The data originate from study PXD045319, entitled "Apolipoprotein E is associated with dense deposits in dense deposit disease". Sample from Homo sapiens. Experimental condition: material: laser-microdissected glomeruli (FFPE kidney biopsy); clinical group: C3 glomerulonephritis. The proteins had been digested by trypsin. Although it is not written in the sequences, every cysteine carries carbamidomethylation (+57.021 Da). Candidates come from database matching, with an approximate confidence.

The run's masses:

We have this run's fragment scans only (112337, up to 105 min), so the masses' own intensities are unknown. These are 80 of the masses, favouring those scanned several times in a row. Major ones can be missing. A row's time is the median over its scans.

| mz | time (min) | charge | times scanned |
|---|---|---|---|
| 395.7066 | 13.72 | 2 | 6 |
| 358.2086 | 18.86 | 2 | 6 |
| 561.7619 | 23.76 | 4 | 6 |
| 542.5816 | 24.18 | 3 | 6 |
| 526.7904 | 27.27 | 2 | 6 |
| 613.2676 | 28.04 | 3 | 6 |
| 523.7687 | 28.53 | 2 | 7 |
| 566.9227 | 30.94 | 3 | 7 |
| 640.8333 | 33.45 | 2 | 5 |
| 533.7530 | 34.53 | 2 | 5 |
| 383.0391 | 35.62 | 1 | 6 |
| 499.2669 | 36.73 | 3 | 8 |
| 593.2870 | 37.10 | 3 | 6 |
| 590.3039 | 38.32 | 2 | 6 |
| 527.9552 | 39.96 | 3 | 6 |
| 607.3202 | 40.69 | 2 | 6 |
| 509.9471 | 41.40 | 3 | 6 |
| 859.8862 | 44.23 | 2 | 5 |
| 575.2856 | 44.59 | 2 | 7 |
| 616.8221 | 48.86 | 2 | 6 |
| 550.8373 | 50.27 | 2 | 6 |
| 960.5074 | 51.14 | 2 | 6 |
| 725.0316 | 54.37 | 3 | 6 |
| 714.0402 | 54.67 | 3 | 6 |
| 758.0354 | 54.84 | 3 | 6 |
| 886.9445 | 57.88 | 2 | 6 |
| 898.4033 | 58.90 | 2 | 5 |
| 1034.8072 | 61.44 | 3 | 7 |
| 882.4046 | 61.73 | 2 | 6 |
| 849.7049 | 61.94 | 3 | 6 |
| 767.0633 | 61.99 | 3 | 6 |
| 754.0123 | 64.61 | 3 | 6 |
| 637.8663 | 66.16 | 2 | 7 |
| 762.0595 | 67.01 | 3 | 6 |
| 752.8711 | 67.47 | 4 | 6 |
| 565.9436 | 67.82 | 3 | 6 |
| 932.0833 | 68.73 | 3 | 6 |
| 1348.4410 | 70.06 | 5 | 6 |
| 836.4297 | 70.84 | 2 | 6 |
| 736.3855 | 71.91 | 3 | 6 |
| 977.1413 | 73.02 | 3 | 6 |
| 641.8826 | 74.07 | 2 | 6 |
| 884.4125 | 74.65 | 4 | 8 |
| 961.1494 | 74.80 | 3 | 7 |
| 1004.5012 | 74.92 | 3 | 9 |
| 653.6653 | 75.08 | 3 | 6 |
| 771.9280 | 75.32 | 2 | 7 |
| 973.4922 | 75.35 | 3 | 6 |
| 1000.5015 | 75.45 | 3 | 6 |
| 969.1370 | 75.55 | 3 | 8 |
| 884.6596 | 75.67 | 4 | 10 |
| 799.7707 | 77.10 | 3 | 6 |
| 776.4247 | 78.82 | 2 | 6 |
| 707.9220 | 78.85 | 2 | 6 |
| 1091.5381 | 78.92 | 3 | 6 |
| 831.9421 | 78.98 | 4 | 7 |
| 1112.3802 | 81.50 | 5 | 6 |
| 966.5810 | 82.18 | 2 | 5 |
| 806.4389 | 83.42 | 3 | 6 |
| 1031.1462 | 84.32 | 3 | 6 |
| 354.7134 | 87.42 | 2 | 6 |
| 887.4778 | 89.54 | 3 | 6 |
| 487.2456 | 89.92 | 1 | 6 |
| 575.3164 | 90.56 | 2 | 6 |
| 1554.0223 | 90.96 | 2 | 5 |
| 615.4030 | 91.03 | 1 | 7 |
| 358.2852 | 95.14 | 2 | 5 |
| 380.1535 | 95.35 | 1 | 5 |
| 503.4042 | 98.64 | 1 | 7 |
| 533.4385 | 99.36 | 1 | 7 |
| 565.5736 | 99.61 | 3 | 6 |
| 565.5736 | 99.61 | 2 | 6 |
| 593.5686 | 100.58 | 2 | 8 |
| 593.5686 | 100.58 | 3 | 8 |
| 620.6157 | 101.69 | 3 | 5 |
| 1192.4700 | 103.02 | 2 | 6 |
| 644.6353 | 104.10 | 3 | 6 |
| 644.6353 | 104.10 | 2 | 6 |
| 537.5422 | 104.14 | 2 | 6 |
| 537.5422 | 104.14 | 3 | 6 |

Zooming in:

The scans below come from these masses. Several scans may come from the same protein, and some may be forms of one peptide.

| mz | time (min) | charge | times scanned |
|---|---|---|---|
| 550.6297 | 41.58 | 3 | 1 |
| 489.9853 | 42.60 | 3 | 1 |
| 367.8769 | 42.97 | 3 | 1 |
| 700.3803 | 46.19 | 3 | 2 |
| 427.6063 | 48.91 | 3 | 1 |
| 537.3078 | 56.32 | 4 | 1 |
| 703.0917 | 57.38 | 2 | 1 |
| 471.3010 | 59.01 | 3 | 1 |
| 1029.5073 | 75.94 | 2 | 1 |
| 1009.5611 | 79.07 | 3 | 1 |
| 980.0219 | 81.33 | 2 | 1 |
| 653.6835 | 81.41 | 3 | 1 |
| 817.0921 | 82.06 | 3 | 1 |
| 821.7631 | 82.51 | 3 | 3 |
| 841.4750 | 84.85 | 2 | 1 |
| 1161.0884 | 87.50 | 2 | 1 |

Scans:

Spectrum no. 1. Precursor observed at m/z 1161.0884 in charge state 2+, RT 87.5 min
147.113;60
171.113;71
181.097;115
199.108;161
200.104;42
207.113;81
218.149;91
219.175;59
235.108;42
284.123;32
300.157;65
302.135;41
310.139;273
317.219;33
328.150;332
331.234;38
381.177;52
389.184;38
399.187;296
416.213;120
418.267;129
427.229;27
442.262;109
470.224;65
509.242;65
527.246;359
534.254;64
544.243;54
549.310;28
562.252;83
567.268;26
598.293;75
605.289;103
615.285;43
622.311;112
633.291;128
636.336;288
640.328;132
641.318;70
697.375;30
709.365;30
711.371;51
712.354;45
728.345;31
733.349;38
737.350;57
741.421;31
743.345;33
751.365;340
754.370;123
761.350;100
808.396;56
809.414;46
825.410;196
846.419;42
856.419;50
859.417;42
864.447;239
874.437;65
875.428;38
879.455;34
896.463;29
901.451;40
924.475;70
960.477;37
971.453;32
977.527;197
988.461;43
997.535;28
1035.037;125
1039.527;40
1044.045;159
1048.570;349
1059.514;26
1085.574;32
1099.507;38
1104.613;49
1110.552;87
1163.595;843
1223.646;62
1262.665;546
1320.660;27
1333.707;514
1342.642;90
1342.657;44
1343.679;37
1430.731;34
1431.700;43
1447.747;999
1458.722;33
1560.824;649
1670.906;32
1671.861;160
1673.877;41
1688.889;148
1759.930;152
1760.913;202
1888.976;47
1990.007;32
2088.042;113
Sequence: YAPTEAQLNAVDALIDSMSLAK
Probability correct: 0.99
Protein: X-ray repair cross-complementing protein 5 (XRCC5, P13010)
Ion assignments: 147.113 -> y1, 171.113 -> AV internal, 181.097 -> PT-18 internal, 199.108 -> PT internal, 200.104 -> AQ internal, 207.113 -> a2, 218.149 -> y2, 235.108 -> b2, 284.123 -> TEA-18 internal, 300.157 -> DAL internal, 302.135 -> TEA internal, 310.139 -> PTE-18 internal, 328.150 -> PTE internal, 331.234 -> y3, 399.187 -> APTE internal, 418.267 -> y4, 427.229 -> AQLN internal, 527.246 -> PTEAQ internal, 534.254 -> a5, 544.243 -> b5-18, 549.310 -> y5, 562.252 -> b5, 605.289 -> a6, 615.285 -> b6-18, 633.291 -> b6, 636.336 -> y6, 640.328 -> PTEAQL internal, 733.349 -> y7-18, 743.345 -> b7-18, 751.365 -> y7, 761.350 -> b7, 856.419 -> b8-18, 864.447 -> y8, 874.437 -> b8, 960.477 -> a9, 971.453 -> b9-17, 977.527 -> y9, 988.461 -> b9, 1035.037 -> y20-18^2+, 1044.045 -> y20^2+, 1048.570 -> y10, 1059.514 -> b10, 1163.595 -> y11, 1262.665 -> y12, 1333.707 -> y13, 1430.731 -> y14-17, 1447.747 -> y14, 1560.824 -> y15, 1671.861 -> y16-17, 1688.889 -> y16, 1759.930 -> y17, 1888.976 -> y18, 1990.007 -> y19

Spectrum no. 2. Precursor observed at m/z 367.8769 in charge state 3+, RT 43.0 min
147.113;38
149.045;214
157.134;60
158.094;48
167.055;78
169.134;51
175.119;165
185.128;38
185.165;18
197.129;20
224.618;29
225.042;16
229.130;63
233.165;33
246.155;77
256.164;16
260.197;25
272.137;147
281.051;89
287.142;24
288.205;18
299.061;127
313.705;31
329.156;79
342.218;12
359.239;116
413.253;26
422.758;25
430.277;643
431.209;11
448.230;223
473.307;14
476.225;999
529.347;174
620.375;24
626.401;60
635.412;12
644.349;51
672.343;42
Sequence: RN(deam)GFPVALAR
Probability correct: 0.90
Protein: Myeloperoxidase (MPO, P05164)
Ion assignments: 157.134 -> AL-28 internal, 158.094 -> y1-17, 169.134 -> PV-28 internal, 175.119 -> y1, 185.128 -> AL internal, 197.129 -> PV internal, 229.130 -> y2-17, 246.155 -> y2, 256.164 -> ALA internal, 272.137 -> b2, 287.142 -> b5^2+, 313.705 -> y6^2+, 329.156 -> b3, 342.218 -> y3-17, 359.239 -> y3, 413.253 -> y4-17, 430.277 -> y4, 448.230 -> a4, 476.225 -> b4, 529.347 -> y5, 626.401 -> y6, 644.349 -> a6, 672.343 -> b6

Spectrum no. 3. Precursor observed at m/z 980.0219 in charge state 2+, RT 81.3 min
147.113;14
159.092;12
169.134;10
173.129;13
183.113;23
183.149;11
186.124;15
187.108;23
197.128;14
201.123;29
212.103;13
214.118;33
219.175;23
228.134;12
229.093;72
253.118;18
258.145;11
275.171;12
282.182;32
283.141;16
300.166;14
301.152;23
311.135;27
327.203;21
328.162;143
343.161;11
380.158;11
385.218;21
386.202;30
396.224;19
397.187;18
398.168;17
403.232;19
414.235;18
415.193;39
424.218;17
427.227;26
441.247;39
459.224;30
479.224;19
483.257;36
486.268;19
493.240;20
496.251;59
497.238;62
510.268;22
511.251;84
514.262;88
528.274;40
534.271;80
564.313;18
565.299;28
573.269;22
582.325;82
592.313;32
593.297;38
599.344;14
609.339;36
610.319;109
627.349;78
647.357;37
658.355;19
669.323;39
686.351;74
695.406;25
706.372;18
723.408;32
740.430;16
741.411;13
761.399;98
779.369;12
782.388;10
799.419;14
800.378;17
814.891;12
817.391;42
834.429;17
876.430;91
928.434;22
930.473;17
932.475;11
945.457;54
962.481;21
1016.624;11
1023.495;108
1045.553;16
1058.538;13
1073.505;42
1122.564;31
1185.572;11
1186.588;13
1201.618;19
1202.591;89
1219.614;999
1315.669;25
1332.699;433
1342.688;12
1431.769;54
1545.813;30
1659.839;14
Sequence: ISVNNVLPVFDNLMQQK
Probability correct: 0.99
Protein: Cathepsin D (CTSD, P07339)
Ion assignments: 147.113 -> y1, 169.134 -> PV-28 internal, 173.129 -> a2, 183.113 -> b2-18, 186.124 -> VN-28 internal, 187.108 -> SV internal, 197.128 -> PV internal, 201.123 -> b2, 214.118 -> VN internal, 228.134 -> NL internal, 229.093 -> NN internal, 258.145 -> y2-17, 275.171 -> y2, 282.182 -> b3-18, 283.141 -> SVN-18 internal, 301.152 -> SVN internal, 327.203 -> NVL internal, 328.162 -> VNN internal, 343.161 -> DNL internal, 385.218 -> y3-18, 386.202 -> y3-17, 396.224 -> b4-18, 403.232 -> y3, 414.235 -> b4, 415.193 -> SVNN internal, 427.227 -> VNNV internal, 441.247 -> NNVL internal, 459.224 -> PVFD internal, 510.268 -> b5-18, 511.251 -> b5-17, 528.274 -> b5, 534.271 -> y4, 573.269 -> PVFDN internal, 609.339 -> b6-18, 610.319 -> y10^2+, 627.349 -> b6, 647.357 -> y5, 686.351 -> PVFDNL internal, 723.408 -> b7-17, 740.430 -> b7, 761.399 -> y6, 876.430 -> y7, 1023.495 -> y8, 1122.564 -> y9, 1201.618 -> y10-18, 1202.591 -> y10-17, 1219.614 -> y10, 1315.669 -> y11-17, 1332.699 -> y11, 1431.769 -> y12, 1545.813 -> y13, 1659.839 -> y14

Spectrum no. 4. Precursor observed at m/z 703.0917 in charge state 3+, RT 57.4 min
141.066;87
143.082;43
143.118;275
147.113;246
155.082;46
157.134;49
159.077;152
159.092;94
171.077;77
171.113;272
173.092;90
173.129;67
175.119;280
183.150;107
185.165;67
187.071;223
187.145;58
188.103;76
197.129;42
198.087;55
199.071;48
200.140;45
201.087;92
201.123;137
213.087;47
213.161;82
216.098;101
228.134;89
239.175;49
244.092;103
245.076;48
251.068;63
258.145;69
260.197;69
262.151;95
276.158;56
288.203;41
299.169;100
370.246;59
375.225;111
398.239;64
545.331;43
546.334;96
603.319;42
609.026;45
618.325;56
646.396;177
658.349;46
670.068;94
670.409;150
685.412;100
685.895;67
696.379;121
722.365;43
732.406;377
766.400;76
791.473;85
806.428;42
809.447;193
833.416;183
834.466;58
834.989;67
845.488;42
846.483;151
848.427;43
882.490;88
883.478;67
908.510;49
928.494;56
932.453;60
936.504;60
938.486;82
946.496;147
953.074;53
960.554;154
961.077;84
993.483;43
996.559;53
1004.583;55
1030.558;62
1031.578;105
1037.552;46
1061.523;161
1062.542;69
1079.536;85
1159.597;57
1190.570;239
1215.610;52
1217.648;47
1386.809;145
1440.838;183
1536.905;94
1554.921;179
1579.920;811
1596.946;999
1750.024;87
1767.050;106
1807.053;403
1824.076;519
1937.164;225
Sequence: VALGGLPLPLARPRPGAAPGAR
Probability correct: 0.90
Protein: Protein crumbs homolog 2 (CRB2, Q5IJ48)
Ion assignments: 143.118 -> a2, 171.113 -> b2, 175.119 -> y1, 228.134 -> LGG internal, 370.246 -> a5, 398.239 -> b5, 670.068 -> y21^3+, 670.409 -> y21^3+ isotope, 696.379 -> y8, 1386.809 -> y14, 1579.920 -> y16-17, 1596.946 -> y16, 1750.024 -> y18-17, 1767.050 -> y18, 1807.053 -> y19-17, 1824.076 -> y19, 1937.164 -> y20
Probably mixed in: NTEDLTEEWLR/2 at m/z 703.33, with 216.098 -> b2, 288.203 -> y2, 833.416 -> y6, 946.496 -> y7, 1061.523 -> y8, 1190.570 -> y9

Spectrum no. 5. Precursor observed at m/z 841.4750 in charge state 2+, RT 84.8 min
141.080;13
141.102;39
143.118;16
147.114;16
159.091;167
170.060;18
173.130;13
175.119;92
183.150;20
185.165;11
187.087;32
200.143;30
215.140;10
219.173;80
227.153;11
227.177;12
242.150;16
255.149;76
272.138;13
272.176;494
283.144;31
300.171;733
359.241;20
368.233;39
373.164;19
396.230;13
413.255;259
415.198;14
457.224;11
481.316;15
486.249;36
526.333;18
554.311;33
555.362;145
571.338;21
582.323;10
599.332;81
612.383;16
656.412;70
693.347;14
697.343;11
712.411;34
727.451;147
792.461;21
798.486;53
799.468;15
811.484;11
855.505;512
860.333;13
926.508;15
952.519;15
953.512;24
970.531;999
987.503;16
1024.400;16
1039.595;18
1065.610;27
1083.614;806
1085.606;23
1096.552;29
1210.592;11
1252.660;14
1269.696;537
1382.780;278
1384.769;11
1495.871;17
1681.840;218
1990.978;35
Sequence: WLLWLDGAATPVALR
Probability correct: 0.99
Protein: Protein crumbs homolog 2 (CRB2, Q5IJ48)
Ion assignments: 159.091 -> imm W, 175.119 -> y1, 227.177 -> LL internal, 272.176 -> a2, 300.171 -> b2, 359.241 -> y3, 413.255 -> b3, 415.198 -> WLD internal, 555.362 -> y5, 571.338 -> a4, 599.332 -> b4, 656.412 -> y6, 712.411 -> b5, 727.451 -> y7, 798.486 -> y8, 855.505 -> y9, 952.519 -> y10-18, 953.512 -> y10-17, 970.531 -> y10, 1065.610 -> y11-18, 1083.614 -> y11, 1252.660 -> y12-17, 1269.696 -> y12, 1382.780 -> y13, 1495.871 -> y14

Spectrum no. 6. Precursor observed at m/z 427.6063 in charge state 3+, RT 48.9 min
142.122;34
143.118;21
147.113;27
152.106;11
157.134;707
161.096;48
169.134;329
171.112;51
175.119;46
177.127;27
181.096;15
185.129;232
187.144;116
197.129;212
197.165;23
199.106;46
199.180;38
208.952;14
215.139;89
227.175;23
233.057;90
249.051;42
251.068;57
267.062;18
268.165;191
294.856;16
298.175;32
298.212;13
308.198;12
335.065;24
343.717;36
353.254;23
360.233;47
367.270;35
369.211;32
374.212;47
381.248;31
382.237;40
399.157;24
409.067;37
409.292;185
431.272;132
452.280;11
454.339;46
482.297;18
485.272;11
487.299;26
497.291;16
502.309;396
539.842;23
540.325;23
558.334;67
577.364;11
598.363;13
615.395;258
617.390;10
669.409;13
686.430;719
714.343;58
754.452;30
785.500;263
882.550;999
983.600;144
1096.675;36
Sequence: ALLTPVAIAAGRK
Probability correct: 0.99
Protein: Glutathione reductase, mitochondrial (GSR, P00390)
Ion assignments: 143.118 -> VA-28 internal, 147.113 -> y1, 157.134 -> a2, 169.134 -> PV-28 internal, 171.112 -> VA internal, 181.096 -> TP-18 internal, 185.129 -> b2, 187.144 -> LT-28 internal, 197.129 -> PV internal, 199.106 -> TP internal, 199.180 -> LL-28 internal, 215.139 -> LT internal, 227.175 -> LL internal, 268.165 -> PVA internal, 298.175 -> TPV internal, 298.212 -> b3, 308.198 -> y6^2+, 343.717 -> y7^2+, 360.233 -> y3, 369.211 -> TPVA internal, 381.248 -> b4-18, 431.272 -> y4, 502.309 -> y5, 539.842 -> y11-18^2+, 540.325 -> y11-17^2+, 577.364 -> b6-18, 598.363 -> y6-17, 615.395 -> y6, 669.409 -> y7-17, 686.430 -> y7, 785.500 -> y8, 882.550 -> y9, 983.600 -> y10, 1096.675 -> y11

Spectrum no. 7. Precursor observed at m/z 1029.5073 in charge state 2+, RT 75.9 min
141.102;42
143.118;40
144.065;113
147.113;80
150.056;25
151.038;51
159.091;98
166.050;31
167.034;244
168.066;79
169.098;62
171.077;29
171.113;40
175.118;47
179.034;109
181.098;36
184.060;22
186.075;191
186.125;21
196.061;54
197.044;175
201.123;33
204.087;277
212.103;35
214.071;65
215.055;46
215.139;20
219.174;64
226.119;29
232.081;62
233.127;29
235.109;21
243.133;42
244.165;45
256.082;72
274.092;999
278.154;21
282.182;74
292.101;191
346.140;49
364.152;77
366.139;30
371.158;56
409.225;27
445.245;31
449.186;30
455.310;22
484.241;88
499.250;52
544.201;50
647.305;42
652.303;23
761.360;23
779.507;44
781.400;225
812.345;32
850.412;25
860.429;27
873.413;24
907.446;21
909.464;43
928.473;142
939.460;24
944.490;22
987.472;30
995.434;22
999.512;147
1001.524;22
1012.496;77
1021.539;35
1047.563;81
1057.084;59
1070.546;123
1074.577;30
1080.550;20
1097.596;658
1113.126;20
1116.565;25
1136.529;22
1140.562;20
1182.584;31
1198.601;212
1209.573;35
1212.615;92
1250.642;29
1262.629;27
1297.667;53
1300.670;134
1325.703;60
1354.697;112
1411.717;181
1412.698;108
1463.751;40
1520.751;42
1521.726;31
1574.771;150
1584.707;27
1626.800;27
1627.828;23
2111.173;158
Sequence: SDPALYGGVQAAFPGAFSFR
Probability correct: 0.99
Protein: Protein crumbs homolog 2 (CRB2, Q5IJ48)
Ion assignments: 175.118 -> y1, 226.119 -> PGA internal, 282.182 -> PAL internal, 371.158 -> b4, 409.225 -> y3, 445.245 -> PALY internal, 484.241 -> b5, 647.305 -> b6, 761.360 -> b8, 781.400 -> y7, 860.429 -> b9, 928.473 -> y8, 999.512 -> y9, 1070.546 -> y10, 1198.601 -> y11, 1297.667 -> y12, 1354.697 -> y13, 1411.717 -> y14, 1574.771 -> y15

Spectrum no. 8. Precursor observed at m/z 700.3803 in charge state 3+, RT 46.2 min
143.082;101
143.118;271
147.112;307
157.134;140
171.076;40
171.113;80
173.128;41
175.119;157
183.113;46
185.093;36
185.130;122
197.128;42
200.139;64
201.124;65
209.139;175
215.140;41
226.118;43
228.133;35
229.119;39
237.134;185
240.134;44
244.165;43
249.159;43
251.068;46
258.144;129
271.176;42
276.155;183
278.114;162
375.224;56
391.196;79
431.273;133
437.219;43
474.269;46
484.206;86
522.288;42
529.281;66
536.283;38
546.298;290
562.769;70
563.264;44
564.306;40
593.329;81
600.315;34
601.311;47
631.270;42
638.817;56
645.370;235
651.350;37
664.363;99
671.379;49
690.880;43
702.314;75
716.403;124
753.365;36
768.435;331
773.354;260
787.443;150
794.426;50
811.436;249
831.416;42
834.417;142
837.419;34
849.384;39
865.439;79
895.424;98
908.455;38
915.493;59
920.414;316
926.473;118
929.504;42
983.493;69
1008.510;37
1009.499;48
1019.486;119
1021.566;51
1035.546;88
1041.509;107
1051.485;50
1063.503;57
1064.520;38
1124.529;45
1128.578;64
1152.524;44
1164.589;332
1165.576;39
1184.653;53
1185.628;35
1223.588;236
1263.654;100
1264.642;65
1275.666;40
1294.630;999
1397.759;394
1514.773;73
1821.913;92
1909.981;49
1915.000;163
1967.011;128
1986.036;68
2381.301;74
Sequence: LASTLVHLGEYQAAVDGARK
Probability correct: 0.99
Protein: Clathrin heavy chain 1 (CLTC, Q00610)
Ion assignments: 147.112 -> y1, 157.134 -> a2, 185.130 -> b2, 244.165 -> a3, 431.273 -> y4, 546.298 -> y5, 645.370 -> y6, 716.403 -> y7, 787.443 -> y8, 915.493 -> y9, 1021.566 -> b10, 1264.642 -> y12, 1514.773 -> y14, 1915.000 -> y18, 1986.036 -> y19

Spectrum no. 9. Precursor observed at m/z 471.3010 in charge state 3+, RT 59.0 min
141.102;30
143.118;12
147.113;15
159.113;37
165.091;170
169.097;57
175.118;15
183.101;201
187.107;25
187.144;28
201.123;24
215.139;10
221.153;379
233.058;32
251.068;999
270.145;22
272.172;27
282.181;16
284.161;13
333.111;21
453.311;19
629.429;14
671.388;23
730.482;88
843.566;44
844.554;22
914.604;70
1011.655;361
Sequence: VSTLPAITLK(me)LGGK
Probability correct: 0.80
Protein: Cathepsin D (CTSD, P07339), if the peptide is right
Ion assignments: 147.113 -> y1, 159.113 -> a2, 169.097 -> b2-18, 187.107 -> b2, 270.145 -> b3-18, 282.181 -> LPA internal, 629.429 -> y6, 730.482 -> y7, 843.566 -> y8, 914.604 -> y9, 1011.655 -> y10

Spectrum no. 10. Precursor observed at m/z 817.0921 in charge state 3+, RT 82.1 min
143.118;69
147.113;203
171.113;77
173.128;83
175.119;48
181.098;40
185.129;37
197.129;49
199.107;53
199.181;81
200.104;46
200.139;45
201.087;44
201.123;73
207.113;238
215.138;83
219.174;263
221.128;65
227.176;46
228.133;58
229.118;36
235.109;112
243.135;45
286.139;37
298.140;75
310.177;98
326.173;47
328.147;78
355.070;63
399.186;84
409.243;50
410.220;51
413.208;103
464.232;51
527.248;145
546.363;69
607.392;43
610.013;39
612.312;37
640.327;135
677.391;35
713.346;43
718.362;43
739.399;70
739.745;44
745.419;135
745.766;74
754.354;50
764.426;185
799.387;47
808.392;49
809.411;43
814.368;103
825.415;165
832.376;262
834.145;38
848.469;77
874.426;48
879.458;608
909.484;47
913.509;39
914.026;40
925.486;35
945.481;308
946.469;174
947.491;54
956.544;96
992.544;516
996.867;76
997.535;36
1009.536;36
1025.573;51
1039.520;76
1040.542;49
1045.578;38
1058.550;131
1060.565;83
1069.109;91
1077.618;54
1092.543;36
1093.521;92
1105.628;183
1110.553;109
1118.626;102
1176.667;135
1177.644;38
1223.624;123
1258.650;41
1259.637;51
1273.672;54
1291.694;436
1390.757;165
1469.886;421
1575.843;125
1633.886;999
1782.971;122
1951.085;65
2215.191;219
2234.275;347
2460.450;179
Relative to scan 1, this peptide measures about 128.09 Da heavier. Shared peaks include that scan's b2, b8 and y1. Moved by the same mass: scan 1's y4 to 546.363 (y5 here), y5 to 677.391 (y6 here), y6 to 764.426 (y7 here), y7 to 879.458 (y8 here), y8 to 992.544 (y9 here).
Sequence: YAPTEAQLNAVDALIDSMSLAKK
Probability correct: 0.99
Protein: X-ray repair cross-complementing protein 5 (XRCC5, P13010)
Ion assignments: 147.113 -> y1, 207.113 -> a2, 235.109 -> b2, 286.139 -> AVD internal, 328.147 -> PTE internal, 399.186 -> APTE internal, 527.248 -> PTEAQ internal, 546.363 -> y5, 640.327 -> PTEAQL internal, 677.391 -> y6, 764.426 -> y7, 874.426 -> b8, 879.458 -> y8, 992.544 -> y9, 1105.628 -> y10, 1176.667 -> y11, 1273.672 -> y12-18, 1291.694 -> y12, 1390.757 -> y13, 1575.843 -> y15, 2215.191 -> y21

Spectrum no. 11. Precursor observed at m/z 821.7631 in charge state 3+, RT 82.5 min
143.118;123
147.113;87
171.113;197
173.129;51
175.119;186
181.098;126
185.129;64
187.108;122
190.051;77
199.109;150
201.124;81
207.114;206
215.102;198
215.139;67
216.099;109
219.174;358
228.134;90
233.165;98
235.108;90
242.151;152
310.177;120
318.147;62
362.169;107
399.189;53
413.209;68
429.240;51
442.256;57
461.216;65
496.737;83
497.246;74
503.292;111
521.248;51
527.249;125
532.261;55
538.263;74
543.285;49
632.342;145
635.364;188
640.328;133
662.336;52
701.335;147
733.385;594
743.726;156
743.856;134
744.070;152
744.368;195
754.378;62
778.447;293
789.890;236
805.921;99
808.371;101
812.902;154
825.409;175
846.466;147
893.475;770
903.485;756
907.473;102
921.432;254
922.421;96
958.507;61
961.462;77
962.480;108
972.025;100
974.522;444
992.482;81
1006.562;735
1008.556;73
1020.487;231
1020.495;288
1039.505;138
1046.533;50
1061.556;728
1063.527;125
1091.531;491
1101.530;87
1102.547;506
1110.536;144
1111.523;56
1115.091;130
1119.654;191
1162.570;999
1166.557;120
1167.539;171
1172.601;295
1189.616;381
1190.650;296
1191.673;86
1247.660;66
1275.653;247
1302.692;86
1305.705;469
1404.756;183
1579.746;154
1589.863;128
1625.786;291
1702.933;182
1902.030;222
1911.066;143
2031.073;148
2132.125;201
Compared with scan 10, this peptide measures about 14.01 Da heavier. The peaks in common include that scan's b2 and y1. Shifted by that mass: that scan's y7 to 778.447, y8 to 893.475, y9 to 1006.562, y12 to 1305.705, y15 to 1589.863.
Sequence: YAPTEAQLNAVDALIDSMSLAK(me)K
Probability correct: 0.70
Alternatives: YAPTEAQLNAVDALIDSMSLAKK(me) [0.05]
Too few site-determining ions to place the modification firmly.
Protein: X-ray repair cross-complementing protein 5 (XRCC5, P13010), if the peptide is right
Ion assignments, assuming the first: 147.113 -> y1, 207.114 -> a2, 235.108 -> b2, 399.189 -> APTE internal, 527.249 -> PTEAQ internal, 640.328 -> PTEAQL internal, 743.726 -> y21^3+, 778.447 -> y7, 893.475 -> y8, 1006.562 -> y9, 1115.091 -> y21^2+, 1305.705 -> y12, 1589.863 -> y15, 1702.933 -> y16, 1902.030 -> y18, 2031.073 -> y19, 2132.125 -> y20

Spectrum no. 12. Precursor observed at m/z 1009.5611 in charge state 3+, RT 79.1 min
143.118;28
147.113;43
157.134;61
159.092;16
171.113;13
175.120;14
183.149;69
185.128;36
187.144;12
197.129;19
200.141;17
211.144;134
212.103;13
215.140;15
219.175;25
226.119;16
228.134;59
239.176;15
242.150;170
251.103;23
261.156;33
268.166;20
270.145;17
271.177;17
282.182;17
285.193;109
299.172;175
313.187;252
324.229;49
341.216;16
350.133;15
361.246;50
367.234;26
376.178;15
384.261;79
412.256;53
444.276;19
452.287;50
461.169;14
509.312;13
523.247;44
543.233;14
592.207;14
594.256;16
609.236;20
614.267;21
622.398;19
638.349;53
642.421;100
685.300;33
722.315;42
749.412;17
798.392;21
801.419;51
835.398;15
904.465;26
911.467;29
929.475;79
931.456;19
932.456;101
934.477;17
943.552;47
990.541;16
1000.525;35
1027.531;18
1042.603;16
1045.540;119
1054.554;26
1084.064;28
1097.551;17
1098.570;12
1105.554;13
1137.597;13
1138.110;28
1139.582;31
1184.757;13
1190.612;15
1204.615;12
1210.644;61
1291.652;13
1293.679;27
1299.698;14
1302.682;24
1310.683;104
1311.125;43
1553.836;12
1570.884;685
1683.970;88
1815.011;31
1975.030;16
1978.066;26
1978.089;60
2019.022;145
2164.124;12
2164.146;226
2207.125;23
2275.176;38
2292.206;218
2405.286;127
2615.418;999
Sequence: AIGAVPLIQGEYMIPCEK(me)VSTLPAITLK
Probability correct: 0.80
Protein: Cathepsin D (CTSD, P07339), if the peptide is right
Ion assignments: 143.118 -> IG-28 internal, 147.113 -> y1, 157.134 -> a2, 171.113 -> IG internal, 183.149 -> PL-28 internal, 185.128 -> b2, 187.144 -> TL-28 internal, 197.129 -> VP internal, 211.144 -> PL internal, 215.140 -> TL internal, 228.134 -> GAV internal, 242.150 -> b3, 268.166 -> AVP internal, 282.182 -> LPA internal, 285.193 -> a4, 299.172 -> IQG internal, 313.187 -> b4, 324.229 -> PLI internal, 341.216 -> IGAV internal, 350.133 -> GEY internal, 361.246 -> y3, 384.261 -> a5, 412.256 -> b5, 452.287 -> PLIQ internal, 509.312 -> b6, 622.398 -> b7, 638.349 -> PLIQGE internal, 642.421 -> y6, 1045.540 -> y18-17^2+, 1137.597 -> y20-18^2+, 1184.757 -> y11, 1299.698 -> y23-17^2+, 1553.836 -> b15, 1570.884 -> y14, 1683.970 -> y15, 1815.011 -> y16, 1978.066 -> y17, 2164.146 -> y19, 2275.176 -> y20-17, 2292.206 -> y20, 2405.286 -> y21, 2615.418 -> y23

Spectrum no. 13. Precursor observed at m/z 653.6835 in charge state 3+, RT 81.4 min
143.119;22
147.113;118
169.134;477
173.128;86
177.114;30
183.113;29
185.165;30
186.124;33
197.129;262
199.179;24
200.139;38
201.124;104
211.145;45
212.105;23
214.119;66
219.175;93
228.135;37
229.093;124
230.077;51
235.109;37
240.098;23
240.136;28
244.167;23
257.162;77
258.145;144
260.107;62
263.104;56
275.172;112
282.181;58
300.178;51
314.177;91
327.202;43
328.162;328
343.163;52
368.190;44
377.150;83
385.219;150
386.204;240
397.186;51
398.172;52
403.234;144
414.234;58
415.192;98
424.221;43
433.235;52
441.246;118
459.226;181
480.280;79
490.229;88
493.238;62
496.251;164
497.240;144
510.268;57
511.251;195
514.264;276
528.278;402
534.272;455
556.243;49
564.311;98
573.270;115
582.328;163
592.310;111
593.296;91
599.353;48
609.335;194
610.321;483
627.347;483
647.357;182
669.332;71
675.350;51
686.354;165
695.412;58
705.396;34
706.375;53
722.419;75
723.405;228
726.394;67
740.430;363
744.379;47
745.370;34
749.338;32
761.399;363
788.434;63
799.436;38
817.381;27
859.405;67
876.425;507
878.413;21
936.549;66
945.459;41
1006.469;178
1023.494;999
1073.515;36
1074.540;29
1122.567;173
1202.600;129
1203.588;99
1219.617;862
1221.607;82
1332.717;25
The same neutral mass as scan 3, in a different charge state and at about the same time. Recurring here: that scan's y3, y4, y5, y6, y7, y8, y9 and y10.
Sequence: ISVNNVLPVFDNLMQQK
Probability correct: 0.99
Protein: Cathepsin D (CTSD, P07339)
Ion assignments: 147.113 -> y1, 169.134 -> PV-28 internal, 173.128 -> a2, 183.113 -> b2-18, 186.124 -> VN-28 internal, 197.129 -> PV internal, 200.139 -> NL-28 internal, 201.124 -> b2, 211.145 -> LP internal, 214.119 -> VN internal, 228.135 -> NL internal, 229.093 -> NN internal, 230.077 -> DN internal, 235.109 -> FD-28 internal, 257.162 -> y2-18, 258.145 -> y2-17, 260.107 -> MQ internal, 263.104 -> FD internal, 275.172 -> y2, 282.181 -> b3-18, 327.202 -> NVL internal, 328.162 -> VNN internal, 343.163 -> DNL internal, 377.150 -> FDN internal, 385.219 -> y3-18, 386.204 -> y3-17, 403.234 -> y3, 414.234 -> b4, 415.192 -> SVNN internal, 441.246 -> NNVL internal, 459.226 -> PVFD internal, 490.229 -> FDNL internal, 510.268 -> b5-18, 511.251 -> b5-17, 528.278 -> b5, 534.272 -> y4, 573.270 -> PVFDN internal, 599.353 -> a6, 609.335 -> b6-18, 627.347 -> b6, 647.357 -> y5, 686.354 -> PVFDNL internal, 722.419 -> b7-18, 723.405 -> b7-17, 740.430 -> b7, 744.379 -> y6-17, 761.399 -> y6, 859.405 -> y7-17, 876.425 -> y7, 936.549 -> b9, 1006.469 -> y8-17, 1023.494 -> y8, 1122.567 -> y9, 1202.600 -> y10-17, 1219.617 -> y10

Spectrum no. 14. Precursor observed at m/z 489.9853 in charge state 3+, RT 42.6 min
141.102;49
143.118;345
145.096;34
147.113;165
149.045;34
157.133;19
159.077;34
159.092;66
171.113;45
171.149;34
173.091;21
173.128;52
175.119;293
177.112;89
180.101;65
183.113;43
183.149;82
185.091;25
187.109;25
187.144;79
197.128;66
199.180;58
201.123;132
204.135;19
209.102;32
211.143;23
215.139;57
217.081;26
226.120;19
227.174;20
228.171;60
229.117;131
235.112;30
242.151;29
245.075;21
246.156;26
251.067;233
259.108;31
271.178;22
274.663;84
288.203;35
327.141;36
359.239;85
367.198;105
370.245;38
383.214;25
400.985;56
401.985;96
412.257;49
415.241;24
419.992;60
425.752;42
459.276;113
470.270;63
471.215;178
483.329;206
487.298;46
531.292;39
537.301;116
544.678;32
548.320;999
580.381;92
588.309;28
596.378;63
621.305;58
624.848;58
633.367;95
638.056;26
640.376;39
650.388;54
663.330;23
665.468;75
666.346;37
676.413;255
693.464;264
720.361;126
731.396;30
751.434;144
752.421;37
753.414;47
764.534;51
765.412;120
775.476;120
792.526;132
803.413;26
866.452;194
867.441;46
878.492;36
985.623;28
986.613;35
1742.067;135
Sequence: VK(me)QLPLVKPYLR
Probability correct: 0.25
Protein: Clathrin heavy chain 1 (CLTC, Q00610), if the peptide is right
Ion assignments: 175.119 -> y1, 177.112 -> b3-17^2+, 271.178 -> y2-17, 274.663 -> y4^2+, 288.203 -> y2, 370.245 -> b3, 483.329 -> b4, 531.292 -> y4-17, 548.320 -> y4, 580.381 -> b5, 665.468 -> a6, 676.413 -> y5, 693.464 -> b6, 764.534 -> a7, 775.476 -> y6, 792.526 -> b7, 985.623 -> y8

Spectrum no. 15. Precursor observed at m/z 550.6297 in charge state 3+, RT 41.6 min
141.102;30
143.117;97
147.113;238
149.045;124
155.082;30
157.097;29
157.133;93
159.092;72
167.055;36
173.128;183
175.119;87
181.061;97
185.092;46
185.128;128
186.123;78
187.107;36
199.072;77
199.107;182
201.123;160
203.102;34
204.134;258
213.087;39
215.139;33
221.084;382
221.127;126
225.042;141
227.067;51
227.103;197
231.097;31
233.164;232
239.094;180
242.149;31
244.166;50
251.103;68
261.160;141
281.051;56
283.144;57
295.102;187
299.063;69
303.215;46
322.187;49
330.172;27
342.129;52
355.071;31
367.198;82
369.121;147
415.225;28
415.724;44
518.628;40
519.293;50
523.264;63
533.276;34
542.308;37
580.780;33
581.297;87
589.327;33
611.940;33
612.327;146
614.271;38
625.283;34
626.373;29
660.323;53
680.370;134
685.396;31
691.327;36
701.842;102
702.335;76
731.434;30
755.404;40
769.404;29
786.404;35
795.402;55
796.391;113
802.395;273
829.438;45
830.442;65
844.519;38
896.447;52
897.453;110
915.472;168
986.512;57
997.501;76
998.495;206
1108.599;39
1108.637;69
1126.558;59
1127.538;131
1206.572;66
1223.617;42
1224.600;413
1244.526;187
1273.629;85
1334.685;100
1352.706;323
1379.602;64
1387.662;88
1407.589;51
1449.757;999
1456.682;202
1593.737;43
Sequence: LSPEDYTLK(me)VSQAGK
Probability correct: 0.90
Protein: Cathepsin D (CTSD, P07339)
Ion assignments: 147.113 -> y1, 173.128 -> a2, 186.123 -> y2-18, 187.107 -> y2-17, 201.123 -> b2, 204.134 -> y2, 342.129 -> PED internal, 589.327 -> y6, 612.327 -> y11^2+, 731.434 -> y7, 844.519 -> y8, 1108.637 -> y10, 1334.685 -> y12-18, 1352.706 -> y12, 1449.757 -> y13

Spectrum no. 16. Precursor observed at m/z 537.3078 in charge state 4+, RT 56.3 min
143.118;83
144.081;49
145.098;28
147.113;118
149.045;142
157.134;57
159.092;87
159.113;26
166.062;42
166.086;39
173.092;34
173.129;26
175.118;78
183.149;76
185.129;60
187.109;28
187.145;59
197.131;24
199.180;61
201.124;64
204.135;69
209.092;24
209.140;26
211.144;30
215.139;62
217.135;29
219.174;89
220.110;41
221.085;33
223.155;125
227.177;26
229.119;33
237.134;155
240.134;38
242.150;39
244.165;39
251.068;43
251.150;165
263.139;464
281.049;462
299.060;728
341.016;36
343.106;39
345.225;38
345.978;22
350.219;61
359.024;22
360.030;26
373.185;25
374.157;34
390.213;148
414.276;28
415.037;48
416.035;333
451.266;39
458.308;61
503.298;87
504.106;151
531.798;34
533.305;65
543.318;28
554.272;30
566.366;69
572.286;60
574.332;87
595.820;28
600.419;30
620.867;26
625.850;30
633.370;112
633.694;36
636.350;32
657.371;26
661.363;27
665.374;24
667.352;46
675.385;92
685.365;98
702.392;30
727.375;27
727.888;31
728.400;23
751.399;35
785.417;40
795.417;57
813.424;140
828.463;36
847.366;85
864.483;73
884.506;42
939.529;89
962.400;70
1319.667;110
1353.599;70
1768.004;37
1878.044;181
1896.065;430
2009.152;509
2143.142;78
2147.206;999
Sequence: HLQLAIRNDEELNK(me)LLGR
Probability correct: 0.90
Protein: Histone H2A type 1-C (H2AC6, Q93077) (or a close relative)
Ion assignments: 175.118 -> y1, 223.155 -> a2, 251.150 -> b2, 345.225 -> y3, 414.276 -> y7^2+, 458.308 -> y4, 543.318 -> y9^2+, 595.820 -> b10^2+, 600.419 -> y5, 884.506 -> y15^2+, 939.529 -> y16-18^2+, 1319.667 -> b11, 1768.004 -> y15, 1878.044 -> y16-18, 1896.065 -> y16, 2009.152 -> y17

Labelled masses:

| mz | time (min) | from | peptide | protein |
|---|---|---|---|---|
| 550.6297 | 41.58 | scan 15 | LSPEDYTLK(me)VSQAGK | CTSD |
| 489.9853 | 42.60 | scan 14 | VK(me)QLPLVKPYLR (only a guess) | CLTC, if the peptide is right |
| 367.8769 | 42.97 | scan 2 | RN(deam)GFPVALAR | MPO |
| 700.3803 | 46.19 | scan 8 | LASTLVHLGEYQAAVDGARK | CLTC |
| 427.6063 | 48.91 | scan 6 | ALLTPVAIAAGRK | GSR |
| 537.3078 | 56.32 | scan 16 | HLQLAIRNDEELNK(me)LLGR | H2AC6 (or a close relative) |
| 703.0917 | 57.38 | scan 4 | VALGGLPLPLARPRPGAAPGAR | CRB2 |
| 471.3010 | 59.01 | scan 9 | VSTLPAITLK(me)LGGK (uncertain) | CTSD, if the peptide is right |
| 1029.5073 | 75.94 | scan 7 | SDPALYGGVQAAFPGAFSFR | CRB2 |
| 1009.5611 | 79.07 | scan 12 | AIGAVPLIQGEYMIPCEK(me)VSTLPAITLK (uncertain) | CTSD, if the peptide is right |
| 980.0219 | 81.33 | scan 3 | ISVNNVLPVFDNLMQQK | CTSD |
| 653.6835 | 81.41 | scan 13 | ISVNNVLPVFDNLMQQK | CTSD |
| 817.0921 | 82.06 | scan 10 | YAPTEAQLNAVDALIDSMSLAKK | XRCC5 |
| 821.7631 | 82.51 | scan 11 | YAPTEAQLNAVDALIDSMSLAK(me)K (uncertain) | XRCC5, if the peptide is right |
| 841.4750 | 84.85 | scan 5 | WLLWLDGAATPVALR | CRB2 |
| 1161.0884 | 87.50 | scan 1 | YAPTEAQLNAVDALIDSMSLAK | XRCC5 |

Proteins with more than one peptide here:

- Scans 1 and 10: 2 peptides of X-ray repair cross-complementing protein 5 (XRCC5, P13010). These scans cover residues 444-466 of its 732 residues. Scan 11 may belong here too.
- Scans 3, 13 and 15: 2 peptides of Cathepsin D (CTSD, P07339). These scans cover residues 206-222 and 349-363 of its 412 residues. Scans 9 and 12 may belong here too.
- Scans 4, 5 and 7: 3 peptides of Protein crumbs homolog 2 (CRB2, Q5IJ48). These scans cover residues 280-299, 973-987 and 1017-1038 of its 1285 residues.